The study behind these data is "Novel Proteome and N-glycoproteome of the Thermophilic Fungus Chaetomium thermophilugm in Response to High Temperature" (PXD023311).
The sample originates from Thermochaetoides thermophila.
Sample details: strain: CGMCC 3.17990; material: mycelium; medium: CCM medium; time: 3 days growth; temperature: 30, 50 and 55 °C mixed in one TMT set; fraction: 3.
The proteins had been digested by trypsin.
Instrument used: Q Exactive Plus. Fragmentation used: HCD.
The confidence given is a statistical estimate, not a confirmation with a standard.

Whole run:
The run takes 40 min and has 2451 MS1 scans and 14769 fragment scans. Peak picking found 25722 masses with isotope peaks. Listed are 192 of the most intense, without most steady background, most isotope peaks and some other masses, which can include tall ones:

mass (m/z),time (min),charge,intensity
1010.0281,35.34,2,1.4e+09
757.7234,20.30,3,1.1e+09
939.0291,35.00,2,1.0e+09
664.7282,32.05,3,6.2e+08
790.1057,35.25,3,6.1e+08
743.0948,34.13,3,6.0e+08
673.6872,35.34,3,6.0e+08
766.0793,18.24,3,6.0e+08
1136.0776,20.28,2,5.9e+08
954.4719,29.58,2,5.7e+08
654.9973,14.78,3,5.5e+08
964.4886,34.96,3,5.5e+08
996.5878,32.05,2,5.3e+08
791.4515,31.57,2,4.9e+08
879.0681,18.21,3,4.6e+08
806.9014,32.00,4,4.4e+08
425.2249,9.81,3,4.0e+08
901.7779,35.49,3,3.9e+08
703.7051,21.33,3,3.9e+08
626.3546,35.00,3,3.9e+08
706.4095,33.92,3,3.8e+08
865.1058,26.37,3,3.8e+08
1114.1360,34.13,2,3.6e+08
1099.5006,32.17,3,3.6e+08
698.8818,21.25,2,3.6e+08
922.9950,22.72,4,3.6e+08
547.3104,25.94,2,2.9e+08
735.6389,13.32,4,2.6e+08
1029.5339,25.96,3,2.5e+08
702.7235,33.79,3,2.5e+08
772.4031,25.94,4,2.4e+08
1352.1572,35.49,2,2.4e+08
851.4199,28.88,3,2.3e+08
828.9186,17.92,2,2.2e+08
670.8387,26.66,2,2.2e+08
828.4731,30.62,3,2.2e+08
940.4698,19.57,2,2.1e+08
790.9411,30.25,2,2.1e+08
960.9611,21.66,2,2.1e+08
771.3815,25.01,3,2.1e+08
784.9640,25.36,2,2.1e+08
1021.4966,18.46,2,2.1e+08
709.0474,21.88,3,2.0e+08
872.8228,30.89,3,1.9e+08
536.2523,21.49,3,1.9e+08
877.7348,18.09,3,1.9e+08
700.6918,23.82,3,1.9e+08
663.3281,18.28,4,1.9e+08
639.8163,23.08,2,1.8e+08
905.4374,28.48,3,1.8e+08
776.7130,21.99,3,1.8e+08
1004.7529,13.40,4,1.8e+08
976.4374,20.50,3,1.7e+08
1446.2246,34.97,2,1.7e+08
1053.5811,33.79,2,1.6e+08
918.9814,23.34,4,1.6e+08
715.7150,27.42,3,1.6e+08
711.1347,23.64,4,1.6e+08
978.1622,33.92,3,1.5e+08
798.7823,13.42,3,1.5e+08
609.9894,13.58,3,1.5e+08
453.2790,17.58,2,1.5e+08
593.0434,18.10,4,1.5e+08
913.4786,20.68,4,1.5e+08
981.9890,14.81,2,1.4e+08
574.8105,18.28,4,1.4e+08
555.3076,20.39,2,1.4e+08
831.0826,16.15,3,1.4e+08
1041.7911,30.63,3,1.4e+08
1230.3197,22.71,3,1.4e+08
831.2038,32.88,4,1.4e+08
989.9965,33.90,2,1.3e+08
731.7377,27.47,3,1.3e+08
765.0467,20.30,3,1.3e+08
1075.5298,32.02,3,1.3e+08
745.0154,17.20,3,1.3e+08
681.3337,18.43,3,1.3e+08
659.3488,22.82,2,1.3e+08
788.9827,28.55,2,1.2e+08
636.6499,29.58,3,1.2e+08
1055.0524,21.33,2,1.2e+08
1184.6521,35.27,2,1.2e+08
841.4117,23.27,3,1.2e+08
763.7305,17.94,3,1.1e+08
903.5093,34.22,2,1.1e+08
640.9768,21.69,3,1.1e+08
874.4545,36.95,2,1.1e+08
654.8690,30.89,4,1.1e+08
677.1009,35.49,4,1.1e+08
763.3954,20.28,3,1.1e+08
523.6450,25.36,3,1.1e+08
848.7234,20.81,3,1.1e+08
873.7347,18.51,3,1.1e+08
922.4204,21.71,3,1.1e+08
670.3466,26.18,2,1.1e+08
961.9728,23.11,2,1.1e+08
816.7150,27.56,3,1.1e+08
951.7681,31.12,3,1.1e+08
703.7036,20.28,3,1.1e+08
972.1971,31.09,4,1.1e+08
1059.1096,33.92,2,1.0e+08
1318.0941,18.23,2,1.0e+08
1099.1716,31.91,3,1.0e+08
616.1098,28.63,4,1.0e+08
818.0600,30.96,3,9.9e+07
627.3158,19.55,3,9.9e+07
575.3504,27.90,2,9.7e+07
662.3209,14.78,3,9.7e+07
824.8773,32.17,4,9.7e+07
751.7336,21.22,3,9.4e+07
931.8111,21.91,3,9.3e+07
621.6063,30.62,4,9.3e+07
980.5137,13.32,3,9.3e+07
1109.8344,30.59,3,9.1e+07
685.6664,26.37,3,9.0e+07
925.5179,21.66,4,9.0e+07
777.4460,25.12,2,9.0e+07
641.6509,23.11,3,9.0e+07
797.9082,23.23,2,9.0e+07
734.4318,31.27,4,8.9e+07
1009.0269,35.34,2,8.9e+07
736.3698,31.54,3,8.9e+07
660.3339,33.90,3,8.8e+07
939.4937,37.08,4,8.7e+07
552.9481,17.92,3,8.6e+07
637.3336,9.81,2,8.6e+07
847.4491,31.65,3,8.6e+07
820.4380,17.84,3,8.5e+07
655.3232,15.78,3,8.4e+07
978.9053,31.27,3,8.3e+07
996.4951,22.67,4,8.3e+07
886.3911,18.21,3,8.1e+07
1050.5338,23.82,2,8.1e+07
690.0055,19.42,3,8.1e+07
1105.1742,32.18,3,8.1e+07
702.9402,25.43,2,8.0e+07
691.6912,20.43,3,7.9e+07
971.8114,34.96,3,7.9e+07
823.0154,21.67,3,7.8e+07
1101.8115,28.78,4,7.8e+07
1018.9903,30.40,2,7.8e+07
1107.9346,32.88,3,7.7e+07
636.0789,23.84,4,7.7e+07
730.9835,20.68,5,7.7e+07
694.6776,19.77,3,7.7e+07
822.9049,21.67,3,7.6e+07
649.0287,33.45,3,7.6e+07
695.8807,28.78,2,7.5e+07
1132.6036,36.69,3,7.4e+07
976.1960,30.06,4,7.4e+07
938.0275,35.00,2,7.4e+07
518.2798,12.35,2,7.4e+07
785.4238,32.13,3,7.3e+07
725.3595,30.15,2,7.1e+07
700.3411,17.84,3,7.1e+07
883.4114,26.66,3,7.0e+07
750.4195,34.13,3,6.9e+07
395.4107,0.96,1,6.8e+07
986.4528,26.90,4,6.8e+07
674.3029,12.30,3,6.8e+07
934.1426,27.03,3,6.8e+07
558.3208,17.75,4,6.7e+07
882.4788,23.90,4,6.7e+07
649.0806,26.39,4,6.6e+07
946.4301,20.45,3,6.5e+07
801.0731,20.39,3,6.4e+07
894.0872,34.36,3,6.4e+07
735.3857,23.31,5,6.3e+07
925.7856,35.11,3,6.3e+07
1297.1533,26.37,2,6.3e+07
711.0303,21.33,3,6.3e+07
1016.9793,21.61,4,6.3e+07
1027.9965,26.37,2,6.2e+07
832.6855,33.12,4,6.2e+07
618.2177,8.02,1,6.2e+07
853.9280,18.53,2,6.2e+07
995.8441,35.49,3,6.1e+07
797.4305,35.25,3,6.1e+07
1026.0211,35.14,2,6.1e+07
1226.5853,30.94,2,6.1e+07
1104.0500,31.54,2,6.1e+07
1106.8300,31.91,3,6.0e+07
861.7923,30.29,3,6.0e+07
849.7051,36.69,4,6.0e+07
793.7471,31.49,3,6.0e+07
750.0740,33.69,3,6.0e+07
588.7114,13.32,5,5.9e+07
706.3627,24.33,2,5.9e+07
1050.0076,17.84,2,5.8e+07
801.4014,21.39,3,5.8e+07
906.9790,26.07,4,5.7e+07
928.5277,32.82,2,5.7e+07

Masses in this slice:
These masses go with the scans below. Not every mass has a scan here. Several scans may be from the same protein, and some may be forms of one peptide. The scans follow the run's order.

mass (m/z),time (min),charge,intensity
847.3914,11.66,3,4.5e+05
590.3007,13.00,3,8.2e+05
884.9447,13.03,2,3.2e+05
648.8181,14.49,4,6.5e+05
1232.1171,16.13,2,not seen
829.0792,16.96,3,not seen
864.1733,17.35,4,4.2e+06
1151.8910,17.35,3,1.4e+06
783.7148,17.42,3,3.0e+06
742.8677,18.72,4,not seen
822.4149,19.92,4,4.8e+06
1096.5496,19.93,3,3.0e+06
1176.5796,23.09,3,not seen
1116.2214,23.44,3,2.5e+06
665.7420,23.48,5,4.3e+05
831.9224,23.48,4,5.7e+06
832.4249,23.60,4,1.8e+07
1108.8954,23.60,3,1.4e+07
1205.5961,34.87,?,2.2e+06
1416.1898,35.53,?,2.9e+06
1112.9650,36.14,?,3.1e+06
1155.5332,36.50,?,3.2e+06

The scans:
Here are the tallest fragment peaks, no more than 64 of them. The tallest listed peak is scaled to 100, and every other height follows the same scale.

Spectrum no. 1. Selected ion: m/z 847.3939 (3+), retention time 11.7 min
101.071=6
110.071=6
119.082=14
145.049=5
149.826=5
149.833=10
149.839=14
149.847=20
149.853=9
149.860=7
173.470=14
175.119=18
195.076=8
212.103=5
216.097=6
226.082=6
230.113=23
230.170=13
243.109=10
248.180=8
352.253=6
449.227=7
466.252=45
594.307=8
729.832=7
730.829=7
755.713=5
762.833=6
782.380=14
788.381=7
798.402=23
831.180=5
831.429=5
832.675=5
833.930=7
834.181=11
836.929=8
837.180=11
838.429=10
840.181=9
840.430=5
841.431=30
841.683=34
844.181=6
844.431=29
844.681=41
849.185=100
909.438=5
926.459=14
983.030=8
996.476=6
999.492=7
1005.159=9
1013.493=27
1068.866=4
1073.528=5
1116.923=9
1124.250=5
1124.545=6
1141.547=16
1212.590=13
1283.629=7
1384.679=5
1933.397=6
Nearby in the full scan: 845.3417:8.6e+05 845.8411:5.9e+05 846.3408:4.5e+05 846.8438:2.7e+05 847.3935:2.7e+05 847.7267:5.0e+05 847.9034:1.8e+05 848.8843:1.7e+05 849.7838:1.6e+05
Possible identities:
1. TQNQNQAQDQTAAQSQGFQPGHR 0.99
Fragment annotation:
101.071=6 = imm Q
110.071=6 = imm H
119.082=14 = unknown
145.049=5 = unknown
149.826=5 = unknown
149.833=10 = unknown
149.839=14 = unknown
149.847=20 = unknown
149.853=9 = unknown
149.860=7 = unknown
173.470=14 = unknown
175.119=18 = y(1)+
195.076=8 = unknown
212.103=5 = b(2)-H2O+
216.097=6 = unknown
226.082=6 = unknown
230.113=23 = b(2)+
230.170=13 = unknown
243.109=10 = unknown
248.180=8 = unknown
352.253=6 = unknown
449.227=7 = y(4)-NH3+
466.252=45 = y(4)+
594.307=8 = y(5)+
729.832=7 = unknown
730.829=7 = unknown
755.713=5 = unknown
762.833=6 = unknown
782.380=14 = unknown
788.381=7 = unknown
798.402=23 = y(7)+
831.180=5 = unknown
831.429=5 = unknown
832.675=5 = unknown
833.930=7 = unknown
834.181=11 = unknown
836.929=8 = unknown
837.180=11 = unknown
838.429=10 = unknown
840.181=9 = unknown
840.430=5 = unknown
841.431=30 = unknown
841.683=34 = unknown
844.181=6 = unknown
844.431=29 = unknown
844.681=41 = unknown
849.185=100 = unknown
909.438=5 = y(8)-NH3+
926.459=14 = y(8)+
983.030=8 = unknown
996.476=6 = y(9)-NH3+
999.492=7 = unknown
1005.159=9 = unknown
1013.493=27 = y(9)+
1068.866=4 = unknown
1073.528=5 = unknown
1116.923=9 = unknown
1124.250=5 = unknown
1124.545=6 = unknown
1141.547=16 = y(10)+
1212.590=13 = y(11)+
1283.629=7 = y(12)+
1384.679=5 = y(13)+
1933.397=6 = unknown

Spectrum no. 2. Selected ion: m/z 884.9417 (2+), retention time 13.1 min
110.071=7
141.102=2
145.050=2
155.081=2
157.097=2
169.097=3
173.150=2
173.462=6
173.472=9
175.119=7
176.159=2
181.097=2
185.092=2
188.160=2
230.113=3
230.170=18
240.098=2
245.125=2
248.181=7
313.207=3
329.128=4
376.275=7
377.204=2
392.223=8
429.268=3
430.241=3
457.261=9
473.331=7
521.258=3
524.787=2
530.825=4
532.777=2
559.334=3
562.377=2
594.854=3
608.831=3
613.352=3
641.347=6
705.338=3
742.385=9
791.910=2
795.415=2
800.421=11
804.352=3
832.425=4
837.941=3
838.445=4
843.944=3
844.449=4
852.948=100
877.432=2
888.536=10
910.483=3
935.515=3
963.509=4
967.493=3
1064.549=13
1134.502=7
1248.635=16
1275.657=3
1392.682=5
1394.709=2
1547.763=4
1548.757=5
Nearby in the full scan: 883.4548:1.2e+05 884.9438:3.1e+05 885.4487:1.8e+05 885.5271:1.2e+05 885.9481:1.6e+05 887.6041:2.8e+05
Possible identities:
1. (tmt)-M(ox)GSPSPGPAPGSAPASR 0.90
Fragment annotation:
110.071=7 = unknown
141.102=2 = unknown
145.050=2 = unknown
155.081=2 = unknown
157.097=2 = unknown
169.097=3 = unknown
173.150=2 = unknown
173.462=6 = unknown
173.472=9 = unknown
175.119=7 = y(1)+
176.159=2 = unknown
181.097=2 = unknown
185.092=2 = unknown
188.160=2 = unknown
230.113=3 = unknown
230.170=18 = tag ion
240.098=2 = unknown
245.125=2 = y(2)-NH3+
248.181=7 = unknown
313.207=3 = unknown
329.128=4 = unknown
376.275=7 = unknown
377.204=2 = b(1)+
392.223=8 = unknown
429.268=3 = unknown
430.241=3 = y(4)+
457.261=9 = b(3)-CH4SO+
473.331=7 = unknown
521.258=3 = b(3)+
524.787=2 = unknown
530.825=4 = unknown
532.777=2 = y(12)++
559.334=3 = unknown
562.377=2 = unknown
594.854=3 = unknown
608.831=3 = unknown
613.352=3 = unknown
641.347=6 = b(5)-CH4SO+
705.338=3 = b(5)+
742.385=9 = y(8)+
791.910=2 = unknown
795.415=2 = y(9)-H2O+
800.421=11 = unknown
804.352=3 = unknown
832.425=4 = unknown
837.941=3 = unknown
838.445=4 = unknown
843.944=3 = unknown
844.449=4 = unknown
852.948=100 = precursor-CH4SO++
877.432=2 = unknown
888.536=10 = unknown
910.483=3 = y(10)+
935.515=3 = unknown
963.509=4 = b(9)-CH4SO+
967.493=3 = y(11)+
1064.549=13 = y(12)+
1134.502=7 = unknown
1248.635=16 = y(14)+
1275.657=3 = b(13)-CH4SO+
1392.682=5 = y(16)+
1394.709=2 = unknown
1547.763=4 = unknown
1548.757=5 = unknown

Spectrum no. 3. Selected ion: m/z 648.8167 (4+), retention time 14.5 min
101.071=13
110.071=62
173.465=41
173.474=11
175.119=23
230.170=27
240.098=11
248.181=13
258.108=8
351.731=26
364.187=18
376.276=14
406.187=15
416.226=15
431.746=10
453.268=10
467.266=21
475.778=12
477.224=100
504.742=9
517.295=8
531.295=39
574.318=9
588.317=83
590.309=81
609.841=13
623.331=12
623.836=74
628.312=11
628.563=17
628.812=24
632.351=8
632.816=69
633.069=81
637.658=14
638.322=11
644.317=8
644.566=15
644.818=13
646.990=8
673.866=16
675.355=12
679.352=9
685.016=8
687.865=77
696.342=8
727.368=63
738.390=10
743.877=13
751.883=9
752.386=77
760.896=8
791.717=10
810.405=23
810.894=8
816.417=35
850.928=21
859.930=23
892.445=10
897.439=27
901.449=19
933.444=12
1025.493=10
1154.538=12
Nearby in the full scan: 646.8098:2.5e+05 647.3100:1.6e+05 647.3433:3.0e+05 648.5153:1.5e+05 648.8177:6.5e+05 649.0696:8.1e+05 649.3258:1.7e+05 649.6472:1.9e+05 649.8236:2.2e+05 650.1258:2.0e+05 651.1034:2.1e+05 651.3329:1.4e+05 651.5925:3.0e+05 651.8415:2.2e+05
Possible identities:
1. (tmt)-K(tmt)DC(cam)AQNAQEQSM(ox)HIAAC(cam)R 0.99
Fragment annotation:
101.071=13 = imm Q
110.071=62 = imm H
173.465=41 = unknown
173.474=11 = unknown
175.119=23 = y(1)+
230.170=27 = tag ion
240.098=11 = QE-H2O internal
248.181=13 = unknown
258.108=8 = QE internal
351.731=26 = b(2)++
364.187=18 = y(6)++
376.276=14 = unknown
406.187=15 = y(3)+
416.226=15 = unknown
431.746=10 = b(3)++
453.268=10 = unknown
467.266=21 = b(4)++
475.778=12 = unknown
477.224=100 = y(4)+
504.742=9 = unknown
517.295=8 = unknown
531.295=39 = b(5)++
574.318=9 = unknown
588.317=83 = b(6)++
590.309=81 = y(5)+
609.841=13 = unknown
623.331=12 = unknown
623.836=74 = b(7)++
628.312=11 = unknown
628.563=17 = unknown
628.812=24 = unknown
632.351=8 = unknown
632.816=69 = precursor-CH4SO++++
633.069=81 = precursor-CH4SO++++ M+1
637.658=14 = unknown
638.322=11 = unknown
644.317=8 = precursor-H2O++++
644.566=15 = precursor-NH3++++
644.818=13 = precursor-NH3++++ M+1
646.990=8 = unknown
673.866=16 = unknown
675.355=12 = unknown
679.352=9 = b(8)-NH3++
685.016=8 = unknown
687.865=77 = b(8)++
696.342=8 = unknown
727.368=63 = y(6)+
738.390=10 = unknown
743.877=13 = b(9)-NH3++
751.883=9 = unknown
752.386=77 = b(9)++
760.896=8 = unknown
791.717=10 = unknown
810.405=23 = y(7)-CH4SO+
810.894=8 = unknown
816.417=35 = b(10)++
850.928=21 = b(11)-H2O++
859.930=23 = b(11)++
892.445=10 = unknown
897.439=27 = y(8)-CH4SO+
901.449=19 = unknown
933.444=12 = b(12)++
1025.493=10 = y(9)-CH4SO+
1154.538=12 = y(10)-CH4SO+

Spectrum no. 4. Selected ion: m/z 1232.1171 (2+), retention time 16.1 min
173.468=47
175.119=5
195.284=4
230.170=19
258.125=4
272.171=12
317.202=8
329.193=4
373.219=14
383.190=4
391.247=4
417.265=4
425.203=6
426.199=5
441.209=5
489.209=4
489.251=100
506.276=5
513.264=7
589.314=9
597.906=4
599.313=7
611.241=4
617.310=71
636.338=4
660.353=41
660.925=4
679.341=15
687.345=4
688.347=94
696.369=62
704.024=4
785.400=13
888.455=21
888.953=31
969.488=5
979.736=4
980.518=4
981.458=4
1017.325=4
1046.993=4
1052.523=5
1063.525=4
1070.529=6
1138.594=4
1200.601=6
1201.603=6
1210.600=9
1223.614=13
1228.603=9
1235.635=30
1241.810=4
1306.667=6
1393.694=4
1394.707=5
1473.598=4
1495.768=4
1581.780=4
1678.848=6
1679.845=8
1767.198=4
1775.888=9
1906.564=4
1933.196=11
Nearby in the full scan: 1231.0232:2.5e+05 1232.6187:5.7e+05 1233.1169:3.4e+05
Possible identities:
1. (tmt)-SGDQAPPSTSAPASGQVPPETPR 0.99
Fragment annotation:
173.468=47 = unknown
175.119=5 = y(1)+
195.284=4 = unknown
230.170=19 = tag ion
258.125=4 = unknown
272.171=12 = y(2)+
317.202=8 = b(1)+
329.193=4 = unknown
373.219=14 = y(3)+
383.190=4 = PPST internal
391.247=4 = unknown
417.265=4 = unknown
425.203=6 = PPET internal
426.199=5 = unknown
441.209=5 = PASGQ internal
489.209=4 = unknown
489.251=100 = b(3)+
506.276=5 = unknown
513.264=7 = unknown
589.314=9 = a(4)+
597.906=4 = unknown
599.313=7 = y(5)+
611.241=4 = unknown
617.310=71 = b(4)+
636.338=4 = unknown
660.353=41 = a(5)+
660.925=4 = unknown
679.341=15 = y(6)-NH3+
687.345=4 = unknown
688.347=94 = b(5)+
696.369=62 = y(6)+
704.024=4 = unknown
785.400=13 = b(6)+
888.455=21 = y(18)++
888.953=31 = y(18)++ M+1
969.488=5 = b(8)+
979.736=4 = unknown
980.518=4 = y(9)+
981.458=4 = unknown
1017.325=4 = unknown
1046.993=4 = unknown
1052.523=5 = b(9)-H2O+
1063.525=4 = unknown
1070.529=6 = b(9)+
1138.594=4 = y(11)+
1200.601=6 = a(11)+
1201.603=6 = a(11)+ M+1
1210.600=9 = b(11)-H2O+
1223.614=13 = precursor-NH3++
1228.603=9 = b(11)+
1235.635=30 = y(12)+
1241.810=4 = unknown
1306.667=6 = y(13)+
1393.694=4 = y(14)+
1394.707=5 = y(14)+ M+1
1473.598=4 = unknown
1495.768=4 = unknown
1581.780=4 = y(16)+
1678.848=6 = y(17)+
1679.845=8 = y(17)+ M+1
1767.198=4 = unknown
1775.888=9 = y(18)+
1906.564=4 = unknown
1933.196=11 = unknown

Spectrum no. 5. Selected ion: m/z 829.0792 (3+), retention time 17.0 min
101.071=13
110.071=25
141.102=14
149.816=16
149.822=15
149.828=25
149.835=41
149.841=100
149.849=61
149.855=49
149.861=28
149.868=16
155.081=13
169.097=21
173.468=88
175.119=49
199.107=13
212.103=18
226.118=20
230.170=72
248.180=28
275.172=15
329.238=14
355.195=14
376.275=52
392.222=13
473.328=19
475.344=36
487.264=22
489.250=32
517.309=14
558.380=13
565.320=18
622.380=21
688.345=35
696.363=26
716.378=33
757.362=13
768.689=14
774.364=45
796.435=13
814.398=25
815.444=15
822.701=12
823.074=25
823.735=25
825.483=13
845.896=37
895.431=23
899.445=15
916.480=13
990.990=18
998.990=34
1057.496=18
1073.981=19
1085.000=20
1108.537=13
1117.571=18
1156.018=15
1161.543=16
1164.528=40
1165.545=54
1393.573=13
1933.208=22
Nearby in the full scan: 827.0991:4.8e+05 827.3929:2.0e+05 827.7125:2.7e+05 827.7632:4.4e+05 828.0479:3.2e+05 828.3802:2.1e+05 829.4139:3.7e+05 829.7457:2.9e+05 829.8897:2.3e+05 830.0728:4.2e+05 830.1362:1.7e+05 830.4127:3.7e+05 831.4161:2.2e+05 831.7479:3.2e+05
Possible identities: unknown

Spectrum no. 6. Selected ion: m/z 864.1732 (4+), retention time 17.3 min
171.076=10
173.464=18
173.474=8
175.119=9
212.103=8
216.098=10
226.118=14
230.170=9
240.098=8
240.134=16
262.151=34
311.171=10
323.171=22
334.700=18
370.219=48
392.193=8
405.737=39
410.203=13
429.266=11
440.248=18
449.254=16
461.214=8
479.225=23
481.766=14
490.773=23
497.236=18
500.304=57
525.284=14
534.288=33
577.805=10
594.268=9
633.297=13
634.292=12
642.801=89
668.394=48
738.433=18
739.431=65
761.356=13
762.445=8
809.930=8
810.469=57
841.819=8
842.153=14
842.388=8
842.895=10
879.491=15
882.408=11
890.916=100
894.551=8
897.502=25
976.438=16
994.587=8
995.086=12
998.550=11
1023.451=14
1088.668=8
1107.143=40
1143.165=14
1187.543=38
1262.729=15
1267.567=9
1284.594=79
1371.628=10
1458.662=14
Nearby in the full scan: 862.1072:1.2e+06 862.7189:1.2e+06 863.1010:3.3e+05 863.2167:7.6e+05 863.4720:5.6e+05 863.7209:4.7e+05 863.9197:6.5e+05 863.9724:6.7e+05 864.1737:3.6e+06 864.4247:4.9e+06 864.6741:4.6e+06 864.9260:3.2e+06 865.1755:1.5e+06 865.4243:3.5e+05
Possible identities:
1. (tmt)-QAAPAAASTSSSAIETPPQSSPPNSQQQQDSR 0.98
Fragment annotation:
171.076=10 = unknown
173.464=18 = unknown
173.474=8 = unknown
175.119=9 = y(1)+
212.103=8 = PN internal
216.098=10 = QS internal
226.118=14 = PQ internal
230.170=9 = tag ion
240.098=8 = unknown
240.134=16 = AAP internal
262.151=34 = y(2)+
311.171=10 = AAPA internal
323.171=22 = PPQ internal
334.700=18 = unknown
370.219=48 = unknown
392.193=8 = unknown
405.737=39 = unknown
410.203=13 = PPQS internal
429.266=11 = b(2)+
440.248=18 = unknown
449.254=16 = unknown
461.214=8 = unknown
479.225=23 = unknown
481.766=14 = unknown
490.773=23 = unknown
497.236=18 = PPQSS internal
500.304=57 = b(3)+
525.284=14 = unknown
534.288=33 = unknown
577.805=10 = unknown
594.268=9 = unknown
633.297=13 = y(5)+
634.292=12 = y(11)-NH3++
642.801=89 = y(11)++
668.394=48 = b(5)+
738.433=18 = unknown
739.431=65 = b(6)+
761.356=13 = y(6)+
762.445=8 = unknown
809.930=8 = unknown
810.469=57 = b(7)+
841.819=8 = unknown
842.153=14 = unknown
842.388=8 = y(15)++
842.895=10 = y(15)++ M+1
879.491=15 = b(8)-H2O+
882.408=11 = y(16)-NH3++
890.916=100 = y(16)++
894.551=8 = unknown
897.502=25 = b(8)+
976.438=16 = y(8)+
994.587=8 = unknown
995.086=12 = unknown
998.550=11 = b(9)+
1023.451=14 = unknown
1088.668=8 = unknown
1107.143=40 = unknown
1143.165=14 = unknown
1187.543=38 = y(10)+
1262.729=15 = unknown
1267.567=9 = y(11)-NH3+
1284.594=79 = y(11)+
1371.628=10 = y(12)+
1458.662=14 = y(13)+

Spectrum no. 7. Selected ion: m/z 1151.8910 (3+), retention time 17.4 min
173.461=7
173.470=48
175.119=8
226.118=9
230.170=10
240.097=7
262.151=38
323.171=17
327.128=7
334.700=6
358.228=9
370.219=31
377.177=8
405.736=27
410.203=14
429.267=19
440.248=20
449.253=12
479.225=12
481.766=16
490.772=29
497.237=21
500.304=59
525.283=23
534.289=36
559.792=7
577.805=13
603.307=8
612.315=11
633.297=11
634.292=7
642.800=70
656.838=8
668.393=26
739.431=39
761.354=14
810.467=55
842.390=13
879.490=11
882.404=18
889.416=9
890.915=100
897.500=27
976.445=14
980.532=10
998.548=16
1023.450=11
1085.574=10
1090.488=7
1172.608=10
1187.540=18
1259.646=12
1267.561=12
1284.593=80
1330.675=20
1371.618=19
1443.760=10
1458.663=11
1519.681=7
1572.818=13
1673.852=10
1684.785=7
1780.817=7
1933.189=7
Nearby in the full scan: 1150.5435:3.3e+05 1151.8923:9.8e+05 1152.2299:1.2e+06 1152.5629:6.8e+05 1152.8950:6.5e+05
The same neutral mass as scan 6, in a different charge state and at about the same time. The peaks in common include scan 6's y(8)+, y(10)+, y(11)+, y(11)++, y(12)+, y(13)+, y(15)++ and y(16)++.
Possible identities:
1. (tmt)-QAAPAAASTSSSAIETPPQSSPPNSQQQQDSR 0.99
Fragment annotation:
173.461=7 = unknown
173.470=48 = unknown
175.119=8 = y(1)+
226.118=9 = PQ internal
230.170=10 = tag ion
240.097=7 = unknown
262.151=38 = y(2)+
323.171=17 = PPQ internal
327.128=7 = unknown
334.700=6 = unknown
358.228=9 = b(1)+
370.219=31 = unknown
377.177=8 = y(3)+
405.736=27 = unknown
410.203=14 = PPQS internal
429.267=19 = b(2)+
440.248=20 = unknown
449.253=12 = unknown
479.225=12 = unknown
481.766=16 = unknown
490.772=29 = unknown
497.237=21 = PPQSS internal
500.304=59 = b(3)+
525.283=23 = unknown
534.289=36 = unknown
559.792=7 = unknown
577.805=13 = unknown
603.307=8 = unknown
612.315=11 = unknown
633.297=11 = y(5)+
634.292=7 = y(11)-NH3++
642.800=70 = y(11)++
656.838=8 = unknown
668.393=26 = b(5)+
739.431=39 = b(6)+
761.354=14 = y(6)+
810.467=55 = b(7)+
842.390=13 = y(15)++
879.490=11 = b(8)-H2O+
882.404=18 = y(16)-NH3++
889.416=9 = y(7)+
890.915=100 = y(16)++
897.500=27 = b(8)+
976.445=14 = y(8)+
980.532=10 = b(9)-H2O+
998.548=16 = b(9)+
1023.450=11 = unknown
1085.574=10 = b(10)+
1090.488=7 = y(9)+
1172.608=10 = b(11)+
1187.540=18 = y(10)+
1259.646=12 = b(12)+
1267.561=12 = y(11)-NH3+
1284.593=80 = y(11)+
1330.675=20 = b(13)+
1371.618=19 = y(12)+
1443.760=10 = b(14)+
1458.663=11 = y(13)+
1519.681=7 = unknown
1572.818=13 = b(15)+
1673.852=10 = b(16)+
1684.785=7 = unknown
1780.817=7 = y(16)+
1933.189=7 = unknown

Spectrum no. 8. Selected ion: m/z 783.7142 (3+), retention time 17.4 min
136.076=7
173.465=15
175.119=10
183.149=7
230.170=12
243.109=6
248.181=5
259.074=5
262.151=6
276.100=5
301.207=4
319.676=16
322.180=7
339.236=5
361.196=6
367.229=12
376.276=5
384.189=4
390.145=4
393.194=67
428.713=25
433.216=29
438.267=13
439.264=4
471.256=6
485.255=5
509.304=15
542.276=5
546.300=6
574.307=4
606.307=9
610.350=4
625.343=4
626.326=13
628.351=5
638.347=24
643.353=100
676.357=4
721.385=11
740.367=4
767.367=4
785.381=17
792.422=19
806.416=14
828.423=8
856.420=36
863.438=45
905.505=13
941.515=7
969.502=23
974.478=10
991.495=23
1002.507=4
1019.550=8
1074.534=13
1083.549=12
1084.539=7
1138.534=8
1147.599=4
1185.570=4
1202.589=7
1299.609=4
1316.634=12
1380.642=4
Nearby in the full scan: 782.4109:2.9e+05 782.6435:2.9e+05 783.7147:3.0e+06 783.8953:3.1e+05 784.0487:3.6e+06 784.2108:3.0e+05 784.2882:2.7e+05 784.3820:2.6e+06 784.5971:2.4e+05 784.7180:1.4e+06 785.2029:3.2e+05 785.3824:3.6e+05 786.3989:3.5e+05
Possible identities:
1. (tmt)-HAAEM(ox)AINQM(ox)QGYPIGNSR 0.99
Fragment annotation:
136.076=7 = imm Y
173.465=15 = unknown
175.119=10 = y(1)+
183.149=7 = unknown
230.170=12 = tag ion
243.109=6 = NQ internal
248.181=5 = unknown
259.074=5 = unknown
262.151=6 = y(2)+
276.100=5 = QM(ox) internal
301.207=4 = unknown
319.676=16 = b(4)++
322.180=7 = y(6)++
339.236=5 = a(1)+
361.196=6 = unknown
367.229=12 = b(1)+
376.276=5 = unknown
384.189=4 = b(5)-H2O++
390.145=4 = NQM(ox) internal
393.194=67 = b(5)++
428.713=25 = b(6)++
433.216=29 = y(4)+
438.267=13 = b(2)+
439.264=4 = unknown
471.256=6 = unknown
485.255=5 = b(7)++
509.304=15 = b(3)+
542.276=5 = b(8)++
546.300=6 = y(5)+
574.307=4 = unknown
606.307=9 = b(9)++
610.350=4 = a(4)+
625.343=4 = y(6)-H2O+
626.326=13 = y(6)-NH3+
628.351=5 = unknown
638.347=24 = b(4)+
643.353=100 = y(6)+
676.357=4 = unknown
721.385=11 = b(5)-CH4SO+
740.367=4 = unknown
767.367=4 = b(5)-H2O+
785.381=17 = b(5)+
792.422=19 = b(6)-CH4SO+
806.416=14 = y(7)+
828.423=8 = a(6)+
856.420=36 = b(6)+
863.438=45 = y(8)+
905.505=13 = b(7)-CH4SO+
941.515=7 = a(7)+
969.502=23 = b(7)+
974.478=10 = y(9)-NH3+
991.495=23 = y(9)+
1002.507=4 = unknown
1019.550=8 = b(8)-CH4SO+
1074.534=13 = y(10)-CH4SO+
1083.549=12 = b(8)+
1084.539=7 = unknown
1138.534=8 = y(10)+
1147.599=4 = b(9)-CH4SO+
1185.570=4 = unknown
1202.589=7 = y(11)-CH4SO+
1299.609=4 = unknown
1316.634=12 = y(12)-CH4SO+
1380.642=4 = y(12)+

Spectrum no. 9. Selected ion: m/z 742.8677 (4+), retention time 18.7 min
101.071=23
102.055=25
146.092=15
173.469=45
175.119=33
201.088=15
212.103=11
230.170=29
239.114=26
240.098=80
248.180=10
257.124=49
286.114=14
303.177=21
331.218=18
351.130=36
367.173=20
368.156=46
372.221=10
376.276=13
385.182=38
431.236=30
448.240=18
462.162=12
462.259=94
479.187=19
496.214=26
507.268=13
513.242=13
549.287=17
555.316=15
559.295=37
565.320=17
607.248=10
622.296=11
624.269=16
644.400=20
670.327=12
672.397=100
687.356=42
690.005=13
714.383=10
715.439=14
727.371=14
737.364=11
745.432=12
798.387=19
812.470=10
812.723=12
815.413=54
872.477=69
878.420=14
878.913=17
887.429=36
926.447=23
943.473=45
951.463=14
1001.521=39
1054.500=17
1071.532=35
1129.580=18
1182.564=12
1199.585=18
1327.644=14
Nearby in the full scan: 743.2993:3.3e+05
Possible identities:
1. (tmt)-TMPLAEEQQQQQQQQQQQQQQR 0.99
Fragment annotation:
101.071=23 = imm Q
102.055=25 = imm E
146.092=15 = unknown
173.469=45 = unknown
175.119=33 = y(1)+
201.088=15 = AE internal
212.103=11 = unknown
230.170=29 = tag ion
239.114=26 = unknown
240.098=80 = unknown
248.180=10 = unknown
257.124=49 = QQ internal
286.114=14 = unknown
303.177=21 = y(2)+
331.218=18 = b(1)+
351.130=36 = unknown
367.173=20 = unknown
368.156=46 = unknown
372.221=10 = unknown
376.276=13 = unknown
385.182=38 = QQQ internal
431.236=30 = y(3)+
448.240=18 = unknown
462.162=12 = unknown
462.259=94 = b(2)+
479.187=19 = unknown
496.214=26 = unknown
507.268=13 = unknown
513.242=13 = QQQQ internal
549.287=17 = unknown
555.316=15 = unknown
559.295=37 = y(4)+
565.320=17 = unknown
607.248=10 = unknown
622.296=11 = unknown
624.269=16 = unknown
644.400=20 = a(4)+
670.327=12 = y(5)-NH3+
672.397=100 = b(4)+
687.356=42 = y(5)+
690.005=13 = unknown
714.383=10 = unknown
715.439=14 = unknown
727.371=14 = unknown
737.364=11 = unknown
745.432=12 = unknown
798.387=19 = y(6)-NH3+
812.470=10 = unknown
812.723=12 = unknown
815.413=54 = y(6)+
872.477=69 = b(6)+
878.420=14 = unknown
878.913=17 = unknown
887.429=36 = unknown
926.447=23 = y(7)-NH3+
943.473=45 = y(7)+
951.463=14 = unknown
1001.521=39 = b(7)+
1054.500=17 = y(8)-NH3+
1071.532=35 = y(8)+
1129.580=18 = b(8)+
1182.564=12 = y(9)-NH3+
1199.585=18 = y(9)+
1327.644=14 = y(10)+

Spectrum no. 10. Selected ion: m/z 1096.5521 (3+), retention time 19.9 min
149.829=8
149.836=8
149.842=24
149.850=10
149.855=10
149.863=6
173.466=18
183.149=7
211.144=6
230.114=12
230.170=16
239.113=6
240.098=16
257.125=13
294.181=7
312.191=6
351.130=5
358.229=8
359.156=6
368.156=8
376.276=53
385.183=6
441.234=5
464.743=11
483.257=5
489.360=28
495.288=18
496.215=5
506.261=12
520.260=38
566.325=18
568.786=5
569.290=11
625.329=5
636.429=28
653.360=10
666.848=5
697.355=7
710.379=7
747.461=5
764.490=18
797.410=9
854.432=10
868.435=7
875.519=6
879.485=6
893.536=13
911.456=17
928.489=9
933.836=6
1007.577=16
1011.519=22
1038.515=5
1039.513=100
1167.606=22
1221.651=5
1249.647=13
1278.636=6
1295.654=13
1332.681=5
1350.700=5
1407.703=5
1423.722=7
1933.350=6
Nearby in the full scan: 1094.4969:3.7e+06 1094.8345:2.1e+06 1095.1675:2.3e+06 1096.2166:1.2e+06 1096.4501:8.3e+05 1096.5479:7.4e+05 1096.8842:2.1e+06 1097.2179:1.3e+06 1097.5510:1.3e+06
Possible identities:
1. (tmt)-QHASGSGGQPLTEQQQQQC(cam)NEQFIK(tmt) isolated at M+1 0.98
Fragment annotation:
149.829=8 = unknown
149.836=8 = unknown
149.842=24 = unknown
149.850=10 = unknown
149.855=10 = unknown
149.863=6 = unknown
173.466=18 = unknown
183.149=7 = PL-CO internal
211.144=6 = PL internal
230.114=12 = unknown
230.170=16 = tag ion
239.113=6 = unknown
240.098=16 = unknown
257.125=13 = QQ internal
294.181=7 = PLT-H2O internal
312.191=6 = PLT internal
351.130=5 = unknown
358.229=8 = b(1)+
359.156=6 = TEQ internal
368.156=8 = unknown
376.276=53 = y(1)+
385.183=6 = QQQ internal
441.234=5 = PLTE internal
464.743=11 = unknown
483.257=5 = unknown
489.360=28 = y(2)+
495.288=18 = b(2)+
496.215=5 = unknown
506.261=12 = unknown
520.260=38 = b(9)++
566.325=18 = b(3)+
568.786=5 = b(10)++
569.290=11 = PLTEQ internal
625.329=5 = b(11)++
636.429=28 = y(3)+
653.360=10 = b(4)+
666.848=5 = b(12)-H2O++
697.355=7 = PLTEQQ internal
710.379=7 = b(5)+
747.461=5 = y(4)-NH3+
764.490=18 = y(4)+
797.410=9 = b(6)+
854.432=10 = b(7)+
868.435=7 = b(15)++
875.519=6 = y(5)-H2O+
879.485=6 = unknown
893.536=13 = y(5)+
911.456=17 = b(8)+
928.489=9 = unknown
933.836=6 = unknown
1007.577=16 = y(6)+
1011.519=22 = a(9)+
1038.515=5 = unknown
1039.513=100 = b(9)+
1167.606=22 = y(7)+
1221.651=5 = a(11)+
1249.647=13 = b(11)+
1278.636=6 = y(8)-NH3+
1295.654=13 = y(8)+
1332.681=5 = b(12)-H2O+
1350.700=5 = b(12)+
1407.703=5 = unknown
1423.722=7 = y(9)+
1933.350=6 = unknown

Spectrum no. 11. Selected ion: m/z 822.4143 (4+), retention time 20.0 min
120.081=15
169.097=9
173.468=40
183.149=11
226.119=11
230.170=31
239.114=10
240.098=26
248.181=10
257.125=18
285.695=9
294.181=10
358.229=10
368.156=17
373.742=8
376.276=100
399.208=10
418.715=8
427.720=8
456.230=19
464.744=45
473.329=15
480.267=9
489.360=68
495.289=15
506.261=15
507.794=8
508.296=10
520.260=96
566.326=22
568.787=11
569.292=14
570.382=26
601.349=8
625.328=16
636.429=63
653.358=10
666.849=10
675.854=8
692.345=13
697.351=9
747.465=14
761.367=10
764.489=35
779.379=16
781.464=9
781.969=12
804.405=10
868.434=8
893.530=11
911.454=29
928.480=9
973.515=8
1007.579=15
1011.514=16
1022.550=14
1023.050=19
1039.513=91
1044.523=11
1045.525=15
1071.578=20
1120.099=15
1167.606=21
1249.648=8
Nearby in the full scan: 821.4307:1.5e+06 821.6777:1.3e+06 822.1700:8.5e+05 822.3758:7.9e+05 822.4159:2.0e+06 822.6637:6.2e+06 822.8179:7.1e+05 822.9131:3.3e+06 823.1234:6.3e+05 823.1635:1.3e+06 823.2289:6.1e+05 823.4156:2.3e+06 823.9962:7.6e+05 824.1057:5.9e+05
Possible identities:
1. (tmt)-QHASGSGGQPLTEQQQQQC(cam)NEQFIK(tmt) 0.99
Fragment annotation:
120.081=15 = imm F
169.097=9 = unknown
173.468=40 = unknown
183.149=11 = unknown
226.119=11 = QP internal
230.170=31 = tag ion
239.114=10 = unknown
240.098=26 = unknown
248.181=10 = unknown
257.125=18 = QQ internal
285.695=9 = unknown
294.181=10 = unknown
358.229=10 = b(1)+
368.156=17 = unknown
373.742=8 = unknown
376.276=100 = y(1)+
399.208=10 = b(6)++
418.715=8 = b(7)-H2O++
427.720=8 = b(7)++
456.230=19 = b(8)++
464.744=45 = unknown
473.329=15 = unknown
480.267=9 = unknown
489.360=68 = y(2)+
495.289=15 = b(2)+
506.261=15 = unknown
507.794=8 = unknown
508.296=10 = unknown
520.260=96 = b(9)++
566.326=22 = b(3)+
568.787=11 = b(10)++
569.292=14 = PLTEQ internal
570.382=26 = unknown
601.349=8 = unknown
625.328=16 = b(11)++
636.429=63 = y(3)+
653.358=10 = b(4)+
666.849=10 = b(12)-H2O++
675.854=8 = b(12)++
692.345=13 = unknown
697.351=9 = PLTEQQ internal
747.465=14 = y(4)-NH3+
761.367=10 = unknown
764.489=35 = y(4)+
779.379=16 = unknown
781.464=9 = unknown
781.969=12 = unknown
804.405=10 = b(14)++
868.434=8 = b(15)++
893.530=11 = y(5)+
911.454=29 = b(8)+
928.480=9 = unknown
973.515=8 = unknown
1007.579=15 = y(6)+
1011.514=16 = a(9)+
1022.550=14 = unknown
1023.050=19 = unknown
1039.513=91 = b(9)+
1044.523=11 = unknown
1045.525=15 = unknown
1071.578=20 = unknown
1120.099=15 = unknown
1167.606=21 = y(7)+
1249.648=8 = b(11)+

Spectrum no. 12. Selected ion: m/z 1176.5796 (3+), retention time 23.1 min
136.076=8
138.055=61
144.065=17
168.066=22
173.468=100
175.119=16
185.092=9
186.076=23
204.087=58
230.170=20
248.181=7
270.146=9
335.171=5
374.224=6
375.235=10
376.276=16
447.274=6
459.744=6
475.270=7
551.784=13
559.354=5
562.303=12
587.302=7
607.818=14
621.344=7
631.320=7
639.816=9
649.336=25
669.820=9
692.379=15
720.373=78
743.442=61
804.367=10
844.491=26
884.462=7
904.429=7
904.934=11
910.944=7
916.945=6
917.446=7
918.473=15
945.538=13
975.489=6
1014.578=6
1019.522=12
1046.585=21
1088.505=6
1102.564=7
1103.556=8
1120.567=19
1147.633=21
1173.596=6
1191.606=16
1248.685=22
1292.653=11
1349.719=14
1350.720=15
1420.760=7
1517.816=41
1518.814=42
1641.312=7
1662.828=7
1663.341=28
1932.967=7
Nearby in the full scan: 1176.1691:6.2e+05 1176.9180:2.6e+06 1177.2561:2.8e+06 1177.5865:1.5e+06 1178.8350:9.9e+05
Possible identities:
1. (tmt)-GSTSSAPTTTATGSENQPATTTTTTPSLASLR with O-linked sugar of composition HexNAc1 (+203.079 Da); the site is not settled 0.90
Fragment annotation:
136.076=8 = unknown
138.055=61 = HexNAc fragment
144.065=17 = HexNAc fragment
168.066=22 = HexNAc-2H2O
173.468=100 = unknown
175.119=16 = y(1)+
185.092=9 = PS internal
186.076=23 = HexNAc-H2O
204.087=58 = HexNAc
230.170=20 = tag ion
248.181=7 = unknown
270.146=9 = APT internal
335.171=5 = unknown
374.224=6 = b(2)+
375.235=10 = y(3)+
376.276=16 = unknown
447.274=6 = a(3)+
459.744=6 = unknown
475.270=7 = b(3)+
551.784=13 = unknown
559.354=5 = y(5)+
562.303=12 = b(4)+
587.302=7 = unknown
607.818=14 = unknown
621.344=7 = a(5)+
631.320=7 = b(5)-H2O+
639.816=9 = unknown
649.336=25 = b(5)+
669.820=9 = unknown
692.379=15 = a(6)+
720.373=78 = b(6)+
743.442=61 = y(7)+
804.367=10 = unknown
844.491=26 = y(8)+
884.462=7 = unknown
904.429=7 = unknown
904.934=11 = unknown
910.944=7 = unknown
916.945=6 = unknown
917.446=7 = unknown
918.473=15 = b(8)+
945.538=13 = y(9)+
975.489=6 = unknown
1014.578=6 = unknown
1019.522=12 = b(9)+
1046.585=21 = y(10)+
1088.505=6 = unknown
1102.564=7 = b(10)-H2O+
1103.556=8 = unknown
1120.567=19 = b(10)+
1147.633=21 = y(11)+
1173.596=6 = b(11)-H2O+
1191.606=16 = b(11)+
1248.685=22 = y(12)+
1292.653=11 = b(12)+
1349.719=14 = y(13)+
1350.720=15 = y(13)+ M+1
1420.760=7 = y(14)+
1517.816=41 = y(15)+
1518.814=42 = y(15)+ M+1
1641.312=7 = unknown
1662.828=7 = Y0++
1663.341=28 = Y0++ M+1
1932.967=7 = unknown

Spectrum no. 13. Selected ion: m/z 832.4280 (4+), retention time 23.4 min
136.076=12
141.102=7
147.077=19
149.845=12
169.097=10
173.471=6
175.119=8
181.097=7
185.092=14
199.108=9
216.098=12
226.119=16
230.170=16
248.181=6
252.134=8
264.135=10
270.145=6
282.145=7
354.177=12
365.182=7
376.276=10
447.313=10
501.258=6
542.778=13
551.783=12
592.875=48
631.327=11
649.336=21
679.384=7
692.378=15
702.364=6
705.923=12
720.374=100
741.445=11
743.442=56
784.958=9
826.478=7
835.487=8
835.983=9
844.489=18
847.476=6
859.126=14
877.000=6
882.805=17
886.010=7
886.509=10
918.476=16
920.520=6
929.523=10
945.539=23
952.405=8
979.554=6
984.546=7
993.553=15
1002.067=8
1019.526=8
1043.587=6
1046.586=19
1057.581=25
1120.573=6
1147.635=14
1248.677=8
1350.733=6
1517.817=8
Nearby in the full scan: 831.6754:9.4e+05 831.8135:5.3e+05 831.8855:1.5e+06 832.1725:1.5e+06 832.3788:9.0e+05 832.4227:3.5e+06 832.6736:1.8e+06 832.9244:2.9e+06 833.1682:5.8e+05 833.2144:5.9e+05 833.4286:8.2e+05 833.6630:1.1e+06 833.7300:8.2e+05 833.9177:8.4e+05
Possible identities:
1. (tmt)-GSTSSAPTTTATGSENQPATTTTTTPSLASLR isolated at M+2 0.80
2. (tmt)-GSTSSAPTTTATGSEN(deam)QPATTTTTTPSLASLR isolated at M+1 0.05
Fragment annotation under the best match:
136.076=12 = unknown
141.102=7 = unknown
147.077=19 = unknown
149.845=12 = unknown
169.097=10 = unknown
173.471=6 = unknown
175.119=8 = y(1)+
181.097=7 = unknown
185.092=14 = unknown
199.108=9 = unknown
216.098=12 = unknown
226.119=16 = unknown
230.170=16 = tag ion
248.181=6 = unknown
252.134=8 = APT-H2O internal
264.135=10 = unknown
270.145=6 = APT internal
282.145=7 = unknown
354.177=12 = unknown
365.182=7 = unknown
376.276=10 = unknown
447.313=10 = unknown
501.258=6 = unknown
542.778=13 = unknown
551.783=12 = unknown
592.875=48 = unknown
631.327=11 = b(5)-H2O+
649.336=21 = b(5)+
679.384=7 = unknown
692.378=15 = a(6)+
702.364=6 = b(6)-H2O+
705.923=12 = unknown
720.374=100 = b(6)+
741.445=11 = unknown
743.442=56 = y(7)+
784.958=9 = unknown
826.478=7 = y(8)-H2O+
835.487=8 = unknown
835.983=9 = unknown
844.489=18 = y(8)+
847.476=6 = unknown
859.126=14 = unknown
877.000=6 = unknown
882.805=17 = unknown
886.010=7 = unknown
886.509=10 = unknown
918.476=16 = b(8)+
920.520=6 = unknown
929.523=10 = unknown
945.539=23 = y(9)+
952.405=8 = unknown
979.554=6 = unknown
984.546=7 = unknown
993.553=15 = unknown
1002.067=8 = unknown
1019.526=8 = b(9)+
1043.587=6 = unknown
1046.586=19 = y(10)+
1057.581=25 = unknown
1120.573=6 = b(10)+
1147.635=14 = y(11)+
1248.677=8 = y(12)+
1350.733=6 = unknown
1517.817=8 = y(15)+

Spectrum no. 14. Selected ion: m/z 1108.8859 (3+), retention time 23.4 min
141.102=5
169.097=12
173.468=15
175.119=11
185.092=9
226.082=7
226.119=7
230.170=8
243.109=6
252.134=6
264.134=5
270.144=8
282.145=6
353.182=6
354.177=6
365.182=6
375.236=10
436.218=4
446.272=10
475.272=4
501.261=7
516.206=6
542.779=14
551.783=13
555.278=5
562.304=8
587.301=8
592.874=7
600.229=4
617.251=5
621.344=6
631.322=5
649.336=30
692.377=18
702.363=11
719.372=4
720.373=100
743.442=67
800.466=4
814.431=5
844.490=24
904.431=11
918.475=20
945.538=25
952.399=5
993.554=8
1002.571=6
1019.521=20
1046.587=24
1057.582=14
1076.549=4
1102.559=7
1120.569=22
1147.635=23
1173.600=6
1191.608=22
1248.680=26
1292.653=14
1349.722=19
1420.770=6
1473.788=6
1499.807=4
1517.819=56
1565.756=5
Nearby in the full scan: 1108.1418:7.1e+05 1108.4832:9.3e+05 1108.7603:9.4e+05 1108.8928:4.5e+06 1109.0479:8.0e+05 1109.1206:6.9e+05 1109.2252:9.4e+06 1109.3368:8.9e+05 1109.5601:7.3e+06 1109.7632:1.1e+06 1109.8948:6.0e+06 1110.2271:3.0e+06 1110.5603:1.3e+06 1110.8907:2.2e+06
Possible identities:
1. (tmt)-GSTSSAPTTTATGSENQPATTTTTTPSLASLR 0.90
Fragment annotation:
141.102=5 = AP-CO internal
169.097=12 = AP internal
173.468=15 = unknown
175.119=11 = y(1)+
185.092=9 = PS internal
226.082=7 = unknown
226.119=7 = QP internal
230.170=8 = tag ion
243.109=6 = NQ internal
252.134=6 = APT-H2O internal
264.134=5 = unknown
270.144=8 = APT internal
282.145=6 = unknown
353.182=6 = unknown
354.177=6 = unknown
365.182=6 = unknown
375.236=10 = y(3)+
436.218=4 = unknown
446.272=10 = y(4)+
475.272=4 = b(3)+
501.261=7 = unknown
516.206=6 = unknown
542.779=14 = unknown
551.783=13 = unknown
555.278=5 = unknown
562.304=8 = b(4)+
587.301=8 = unknown
592.874=7 = unknown
600.229=4 = unknown
617.251=5 = unknown
621.344=6 = a(5)+
631.322=5 = b(5)-H2O+
649.336=30 = b(5)+
692.377=18 = a(6)+
702.363=11 = b(6)-H2O+
719.372=4 = unknown
720.373=100 = b(6)+
743.442=67 = y(7)+
800.466=4 = unknown
814.431=5 = y(16)-H2O++
844.490=24 = y(8)+
904.431=11 = unknown
918.475=20 = b(8)+
945.538=25 = y(9)+
952.399=5 = unknown
993.554=8 = unknown
1002.571=6 = unknown
1019.521=20 = b(9)+
1046.587=24 = y(10)+
1057.582=14 = unknown
1076.549=4 = unknown
1102.559=7 = b(10)-H2O+
1120.569=22 = b(10)+
1147.635=23 = y(11)+
1173.600=6 = b(11)-H2O+
1191.608=22 = b(11)+
1248.680=26 = y(12)+
1292.653=14 = b(12)+
1349.722=19 = y(13)+
1420.770=6 = y(14)+
1473.788=6 = unknown
1499.807=4 = y(15)-H2O+
1517.819=56 = y(15)+
1565.756=5 = b(15)+

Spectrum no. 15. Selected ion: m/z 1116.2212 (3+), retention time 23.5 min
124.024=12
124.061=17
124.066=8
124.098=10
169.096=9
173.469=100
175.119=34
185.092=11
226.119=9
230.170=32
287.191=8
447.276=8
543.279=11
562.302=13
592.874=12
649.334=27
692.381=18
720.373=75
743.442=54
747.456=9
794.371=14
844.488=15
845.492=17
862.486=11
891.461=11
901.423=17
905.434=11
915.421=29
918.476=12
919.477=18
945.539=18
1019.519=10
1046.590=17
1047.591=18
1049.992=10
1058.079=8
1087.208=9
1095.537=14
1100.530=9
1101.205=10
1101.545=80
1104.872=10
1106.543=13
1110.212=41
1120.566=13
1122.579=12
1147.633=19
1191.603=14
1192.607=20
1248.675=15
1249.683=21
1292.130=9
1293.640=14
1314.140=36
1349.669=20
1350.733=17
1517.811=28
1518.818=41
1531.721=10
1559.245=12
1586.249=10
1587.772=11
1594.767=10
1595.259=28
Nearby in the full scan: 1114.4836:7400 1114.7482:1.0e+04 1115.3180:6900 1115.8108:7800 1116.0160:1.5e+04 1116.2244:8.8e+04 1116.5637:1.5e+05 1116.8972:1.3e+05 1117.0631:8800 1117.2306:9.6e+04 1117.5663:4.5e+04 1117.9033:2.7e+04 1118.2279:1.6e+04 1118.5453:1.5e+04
Against scan 14, the neutral mass is about 22.01 Da heavier. Recurring here: scan 14's y(1)+, y(7)+, y(8)+, y(9)+, y(10)+, y(11)+, y(12)+ and y(15)+.
Possible identities:
1. (tmt)-GSTSSAPTTTATGSENQPATTTTTTPSLASLR + a sodium ion in place of a proton (+21.982 Da) (site open) 0.90
Fragment annotation:
124.024=12 = unknown
124.061=17 = unknown
124.066=8 = unknown
124.098=10 = unknown
169.096=9 = unknown
173.469=100 = unknown
175.119=34 = y(1)+
185.092=11 = unknown
226.119=9 = unknown
230.170=32 = tag ion
287.191=8 = b(1)+
447.276=8 = a(3)+
543.279=11 = unknown
562.302=13 = b(4)+
592.874=12 = unknown
649.334=27 = b(5)+
692.381=18 = a(6)+
720.373=75 = b(6)+
743.442=54 = y(7)+
747.456=9 = unknown
794.371=14 = unknown
844.488=15 = y(8)+
845.492=17 = y(8)+ M+1
862.486=11 = unknown
891.461=11 = unknown
901.423=17 = unknown
905.434=11 = unknown
915.421=29 = unknown
918.476=12 = b(8)+
919.477=18 = unknown
945.539=18 = y(9)+
1019.519=10 = b(9)+
1046.590=17 = y(10)+
1047.591=18 = y(10)+ M+1
1049.992=10 = unknown
1058.079=8 = unknown
1087.208=9 = unknown
1095.537=14 = unknown
1100.530=9 = unknown
1101.205=10 = unknown
1101.545=80 = unknown
1104.872=10 = unknown
1106.543=13 = unknown
1110.212=41 = precursor-H2O+++
1120.566=13 = b(10)+
1122.579=12 = unknown
1147.633=19 = y(11)+
1191.603=14 = b(11)+
1192.607=20 = b(11)+ M+1
1248.675=15 = y(12)+
1249.683=21 = y(12)+ M+1
1292.130=9 = unknown
1293.640=14 = unknown
1314.140=36 = y(26)++
1349.669=20 = b(13)+
1350.733=17 = unknown
1517.811=28 = y(15)+
1518.818=41 = y(15)+ M+1
1531.721=10 = unknown
1559.245=12 = unknown
1586.249=10 = unknown
1587.772=11 = unknown
1594.767=10 = unknown
1595.259=28 = unknown

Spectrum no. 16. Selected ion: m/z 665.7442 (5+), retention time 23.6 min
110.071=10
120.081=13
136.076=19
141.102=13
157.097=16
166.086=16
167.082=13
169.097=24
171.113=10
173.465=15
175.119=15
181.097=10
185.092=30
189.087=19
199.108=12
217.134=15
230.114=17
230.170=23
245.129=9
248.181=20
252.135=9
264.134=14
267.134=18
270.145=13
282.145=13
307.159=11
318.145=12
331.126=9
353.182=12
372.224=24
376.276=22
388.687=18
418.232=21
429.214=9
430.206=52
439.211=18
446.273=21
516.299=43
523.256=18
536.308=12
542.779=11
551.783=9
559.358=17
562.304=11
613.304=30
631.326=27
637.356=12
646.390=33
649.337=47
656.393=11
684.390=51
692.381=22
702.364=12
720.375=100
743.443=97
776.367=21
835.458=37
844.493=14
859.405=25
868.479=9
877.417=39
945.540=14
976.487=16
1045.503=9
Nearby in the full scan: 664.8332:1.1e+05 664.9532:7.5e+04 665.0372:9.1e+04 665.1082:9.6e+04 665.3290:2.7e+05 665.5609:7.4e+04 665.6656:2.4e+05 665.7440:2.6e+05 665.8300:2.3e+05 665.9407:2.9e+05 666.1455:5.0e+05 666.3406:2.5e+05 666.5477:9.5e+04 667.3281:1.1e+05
The same neutral mass as scan 14, in a different charge state and at about the same time. Recurring here: scan 14's b(4)+, b(5)+, b(6)+, y(1)+, y(4)+, y(7)+, y(8)+ and y(9)+.
Possible identities:
1. (tmt)-GSTSSAPTTTATGSENQPATTTTTTPSLASLR 0.90
Fragment annotation:
110.071=10 = unknown
120.081=13 = unknown
136.076=19 = unknown
141.102=13 = unknown
157.097=16 = unknown
166.086=16 = unknown
167.082=13 = unknown
169.097=24 = unknown
171.113=10 = unknown
173.465=15 = unknown
175.119=15 = y(1)+
181.097=10 = unknown
185.092=30 = unknown
189.087=19 = unknown
199.108=12 = unknown
217.134=15 = unknown
230.114=17 = ATG internal
230.170=23 = tag ion
245.129=9 = unknown
248.181=20 = unknown
252.135=9 = APT-H2O internal
264.134=14 = unknown
267.134=18 = unknown
270.145=13 = APT internal
282.145=13 = unknown
307.159=11 = unknown
318.145=12 = unknown
331.126=9 = SEN internal
353.182=12 = unknown
372.224=24 = y(7)++
376.276=22 = unknown
388.687=18 = unknown
418.232=21 = unknown
429.214=9 = unknown
430.206=52 = unknown
439.211=18 = unknown
446.273=21 = y(4)+
516.299=43 = unknown
523.256=18 = unknown
536.308=12 = unknown
542.779=11 = unknown
551.783=9 = unknown
559.358=17 = y(5)+
562.304=11 = b(4)+
613.304=30 = unknown
631.326=27 = b(5)-H2O+
637.356=12 = unknown
646.390=33 = y(6)+
649.337=47 = b(5)+
656.393=11 = unknown
684.390=51 = unknown
692.381=22 = a(6)+
702.364=12 = b(6)-H2O+
720.375=100 = b(6)+
743.443=97 = y(7)+
776.367=21 = unknown
835.458=37 = unknown
844.493=14 = y(8)+
859.405=25 = unknown
868.479=9 = unknown
877.417=39 = unknown
945.540=14 = y(9)+
976.487=16 = unknown
1045.503=9 = unknown

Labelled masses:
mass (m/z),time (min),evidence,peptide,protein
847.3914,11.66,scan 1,TQNQNQAQDQTAAQSQGFQPGHR,RNB domain-containing protein (G0S7F4)
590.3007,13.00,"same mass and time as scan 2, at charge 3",(tmt)-M(ox)GSPSPGPAPGSAPASR,AMP deaminase (G0RZJ7)
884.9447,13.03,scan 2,(tmt)-M(ox)GSPSPGPAPGSAPASR,AMP deaminase (G0RZJ7)
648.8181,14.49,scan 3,(tmt)-K(tmt)DC(cam)AQNAQEQSM(ox)HIAAC(cam)R,RNB domain-containing protein (G0S7F4)
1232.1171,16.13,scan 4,(tmt)-SGDQAPPSTSAPASGQVPPETPR,AMP deaminase (G0RZJ7)
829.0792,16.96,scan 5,not assigned,-
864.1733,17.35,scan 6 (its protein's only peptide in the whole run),(tmt)-QAAPAAASTSSSAIETPPQSSPPNSQQQQDSR,UDENN FLCN/SMCR8-type domain-containing protein (G0S274) (rests on one peptide)
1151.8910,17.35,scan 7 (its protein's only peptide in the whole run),(tmt)-QAAPAAASTSSSAIETPPQSSPPNSQQQQDSR,UDENN FLCN/SMCR8-type domain-containing protein (G0S274) (rests on one peptide)
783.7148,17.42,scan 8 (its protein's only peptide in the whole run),(tmt)-HAAEM(ox)AINQM(ox)QGYPIGNSR,RRM domain-containing protein (G0SC42) (rests on one peptide)
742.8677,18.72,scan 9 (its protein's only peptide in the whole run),(tmt)-TMPLAEEQQQQQQQQQQQQQQR,Putative exchange factor (G0RYG0) (rests on one peptide)
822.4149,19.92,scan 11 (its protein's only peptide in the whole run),(tmt)-QHASGSGGQPLTEQQQQQC(cam)NEQFIK(tmt),MED16 (rests on one peptide)
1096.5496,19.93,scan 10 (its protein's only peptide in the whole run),(tmt)-QHASGSGGQPLTEQQQQQC(cam)NEQFIK(tmt) isolated at M+1,MED16 (rests on one peptide)
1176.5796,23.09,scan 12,(tmt)-GSTSSAPTTTATGSENQPATTTTTTPSLASLR + O-linked sugar of composition HexNAc1 (+203.079 Da) (site open),RNB domain-containing protein (G0S7F4)
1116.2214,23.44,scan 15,"(tmt)-GSTSSAPTTTATGSENQPATTTTTTPSLASLR plus a sodium ion in place of a proton (+21.982 Da), site not determined",RNB domain-containing protein (G0S7F4)
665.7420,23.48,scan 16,(tmt)-GSTSSAPTTTATGSENQPATTTTTTPSLASLR,RNB domain-containing protein (G0S7F4)
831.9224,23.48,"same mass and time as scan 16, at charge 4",(tmt)-GSTSSAPTTTATGSENQPATTTTTTPSLASLR,RNB domain-containing protein (G0S7F4)
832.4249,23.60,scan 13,(tmt)-GSTSSAPTTTATGSENQPATTTTTTPSLASLR isolated at M+2 (uncertain),RNB domain-containing protein (G0S7F4)
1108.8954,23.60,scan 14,(tmt)-GSTSSAPTTTATGSENQPATTTTTTPSLASLR,RNB domain-containing protein (G0S7F4)
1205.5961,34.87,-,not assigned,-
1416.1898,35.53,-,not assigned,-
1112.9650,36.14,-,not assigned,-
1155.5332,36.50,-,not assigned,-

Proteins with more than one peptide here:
- Scans 1, 3, 12, 13, 14, 15 and 16: 3 peptides of RNB domain-containing protein (CTHT_0027950, G0S7F4, Chaetomium thermophilum). These scans cover residues 219-250, 293-315 and 1086-1103 of its 1348 residues.
- Scans 2 and 4: 2 peptides of AMP deaminase (CTHT_0003200, G0RZJ7, Chaetomium thermophilum). These scans cover residues 371-393 and 1015-1031 of its 1142 residues.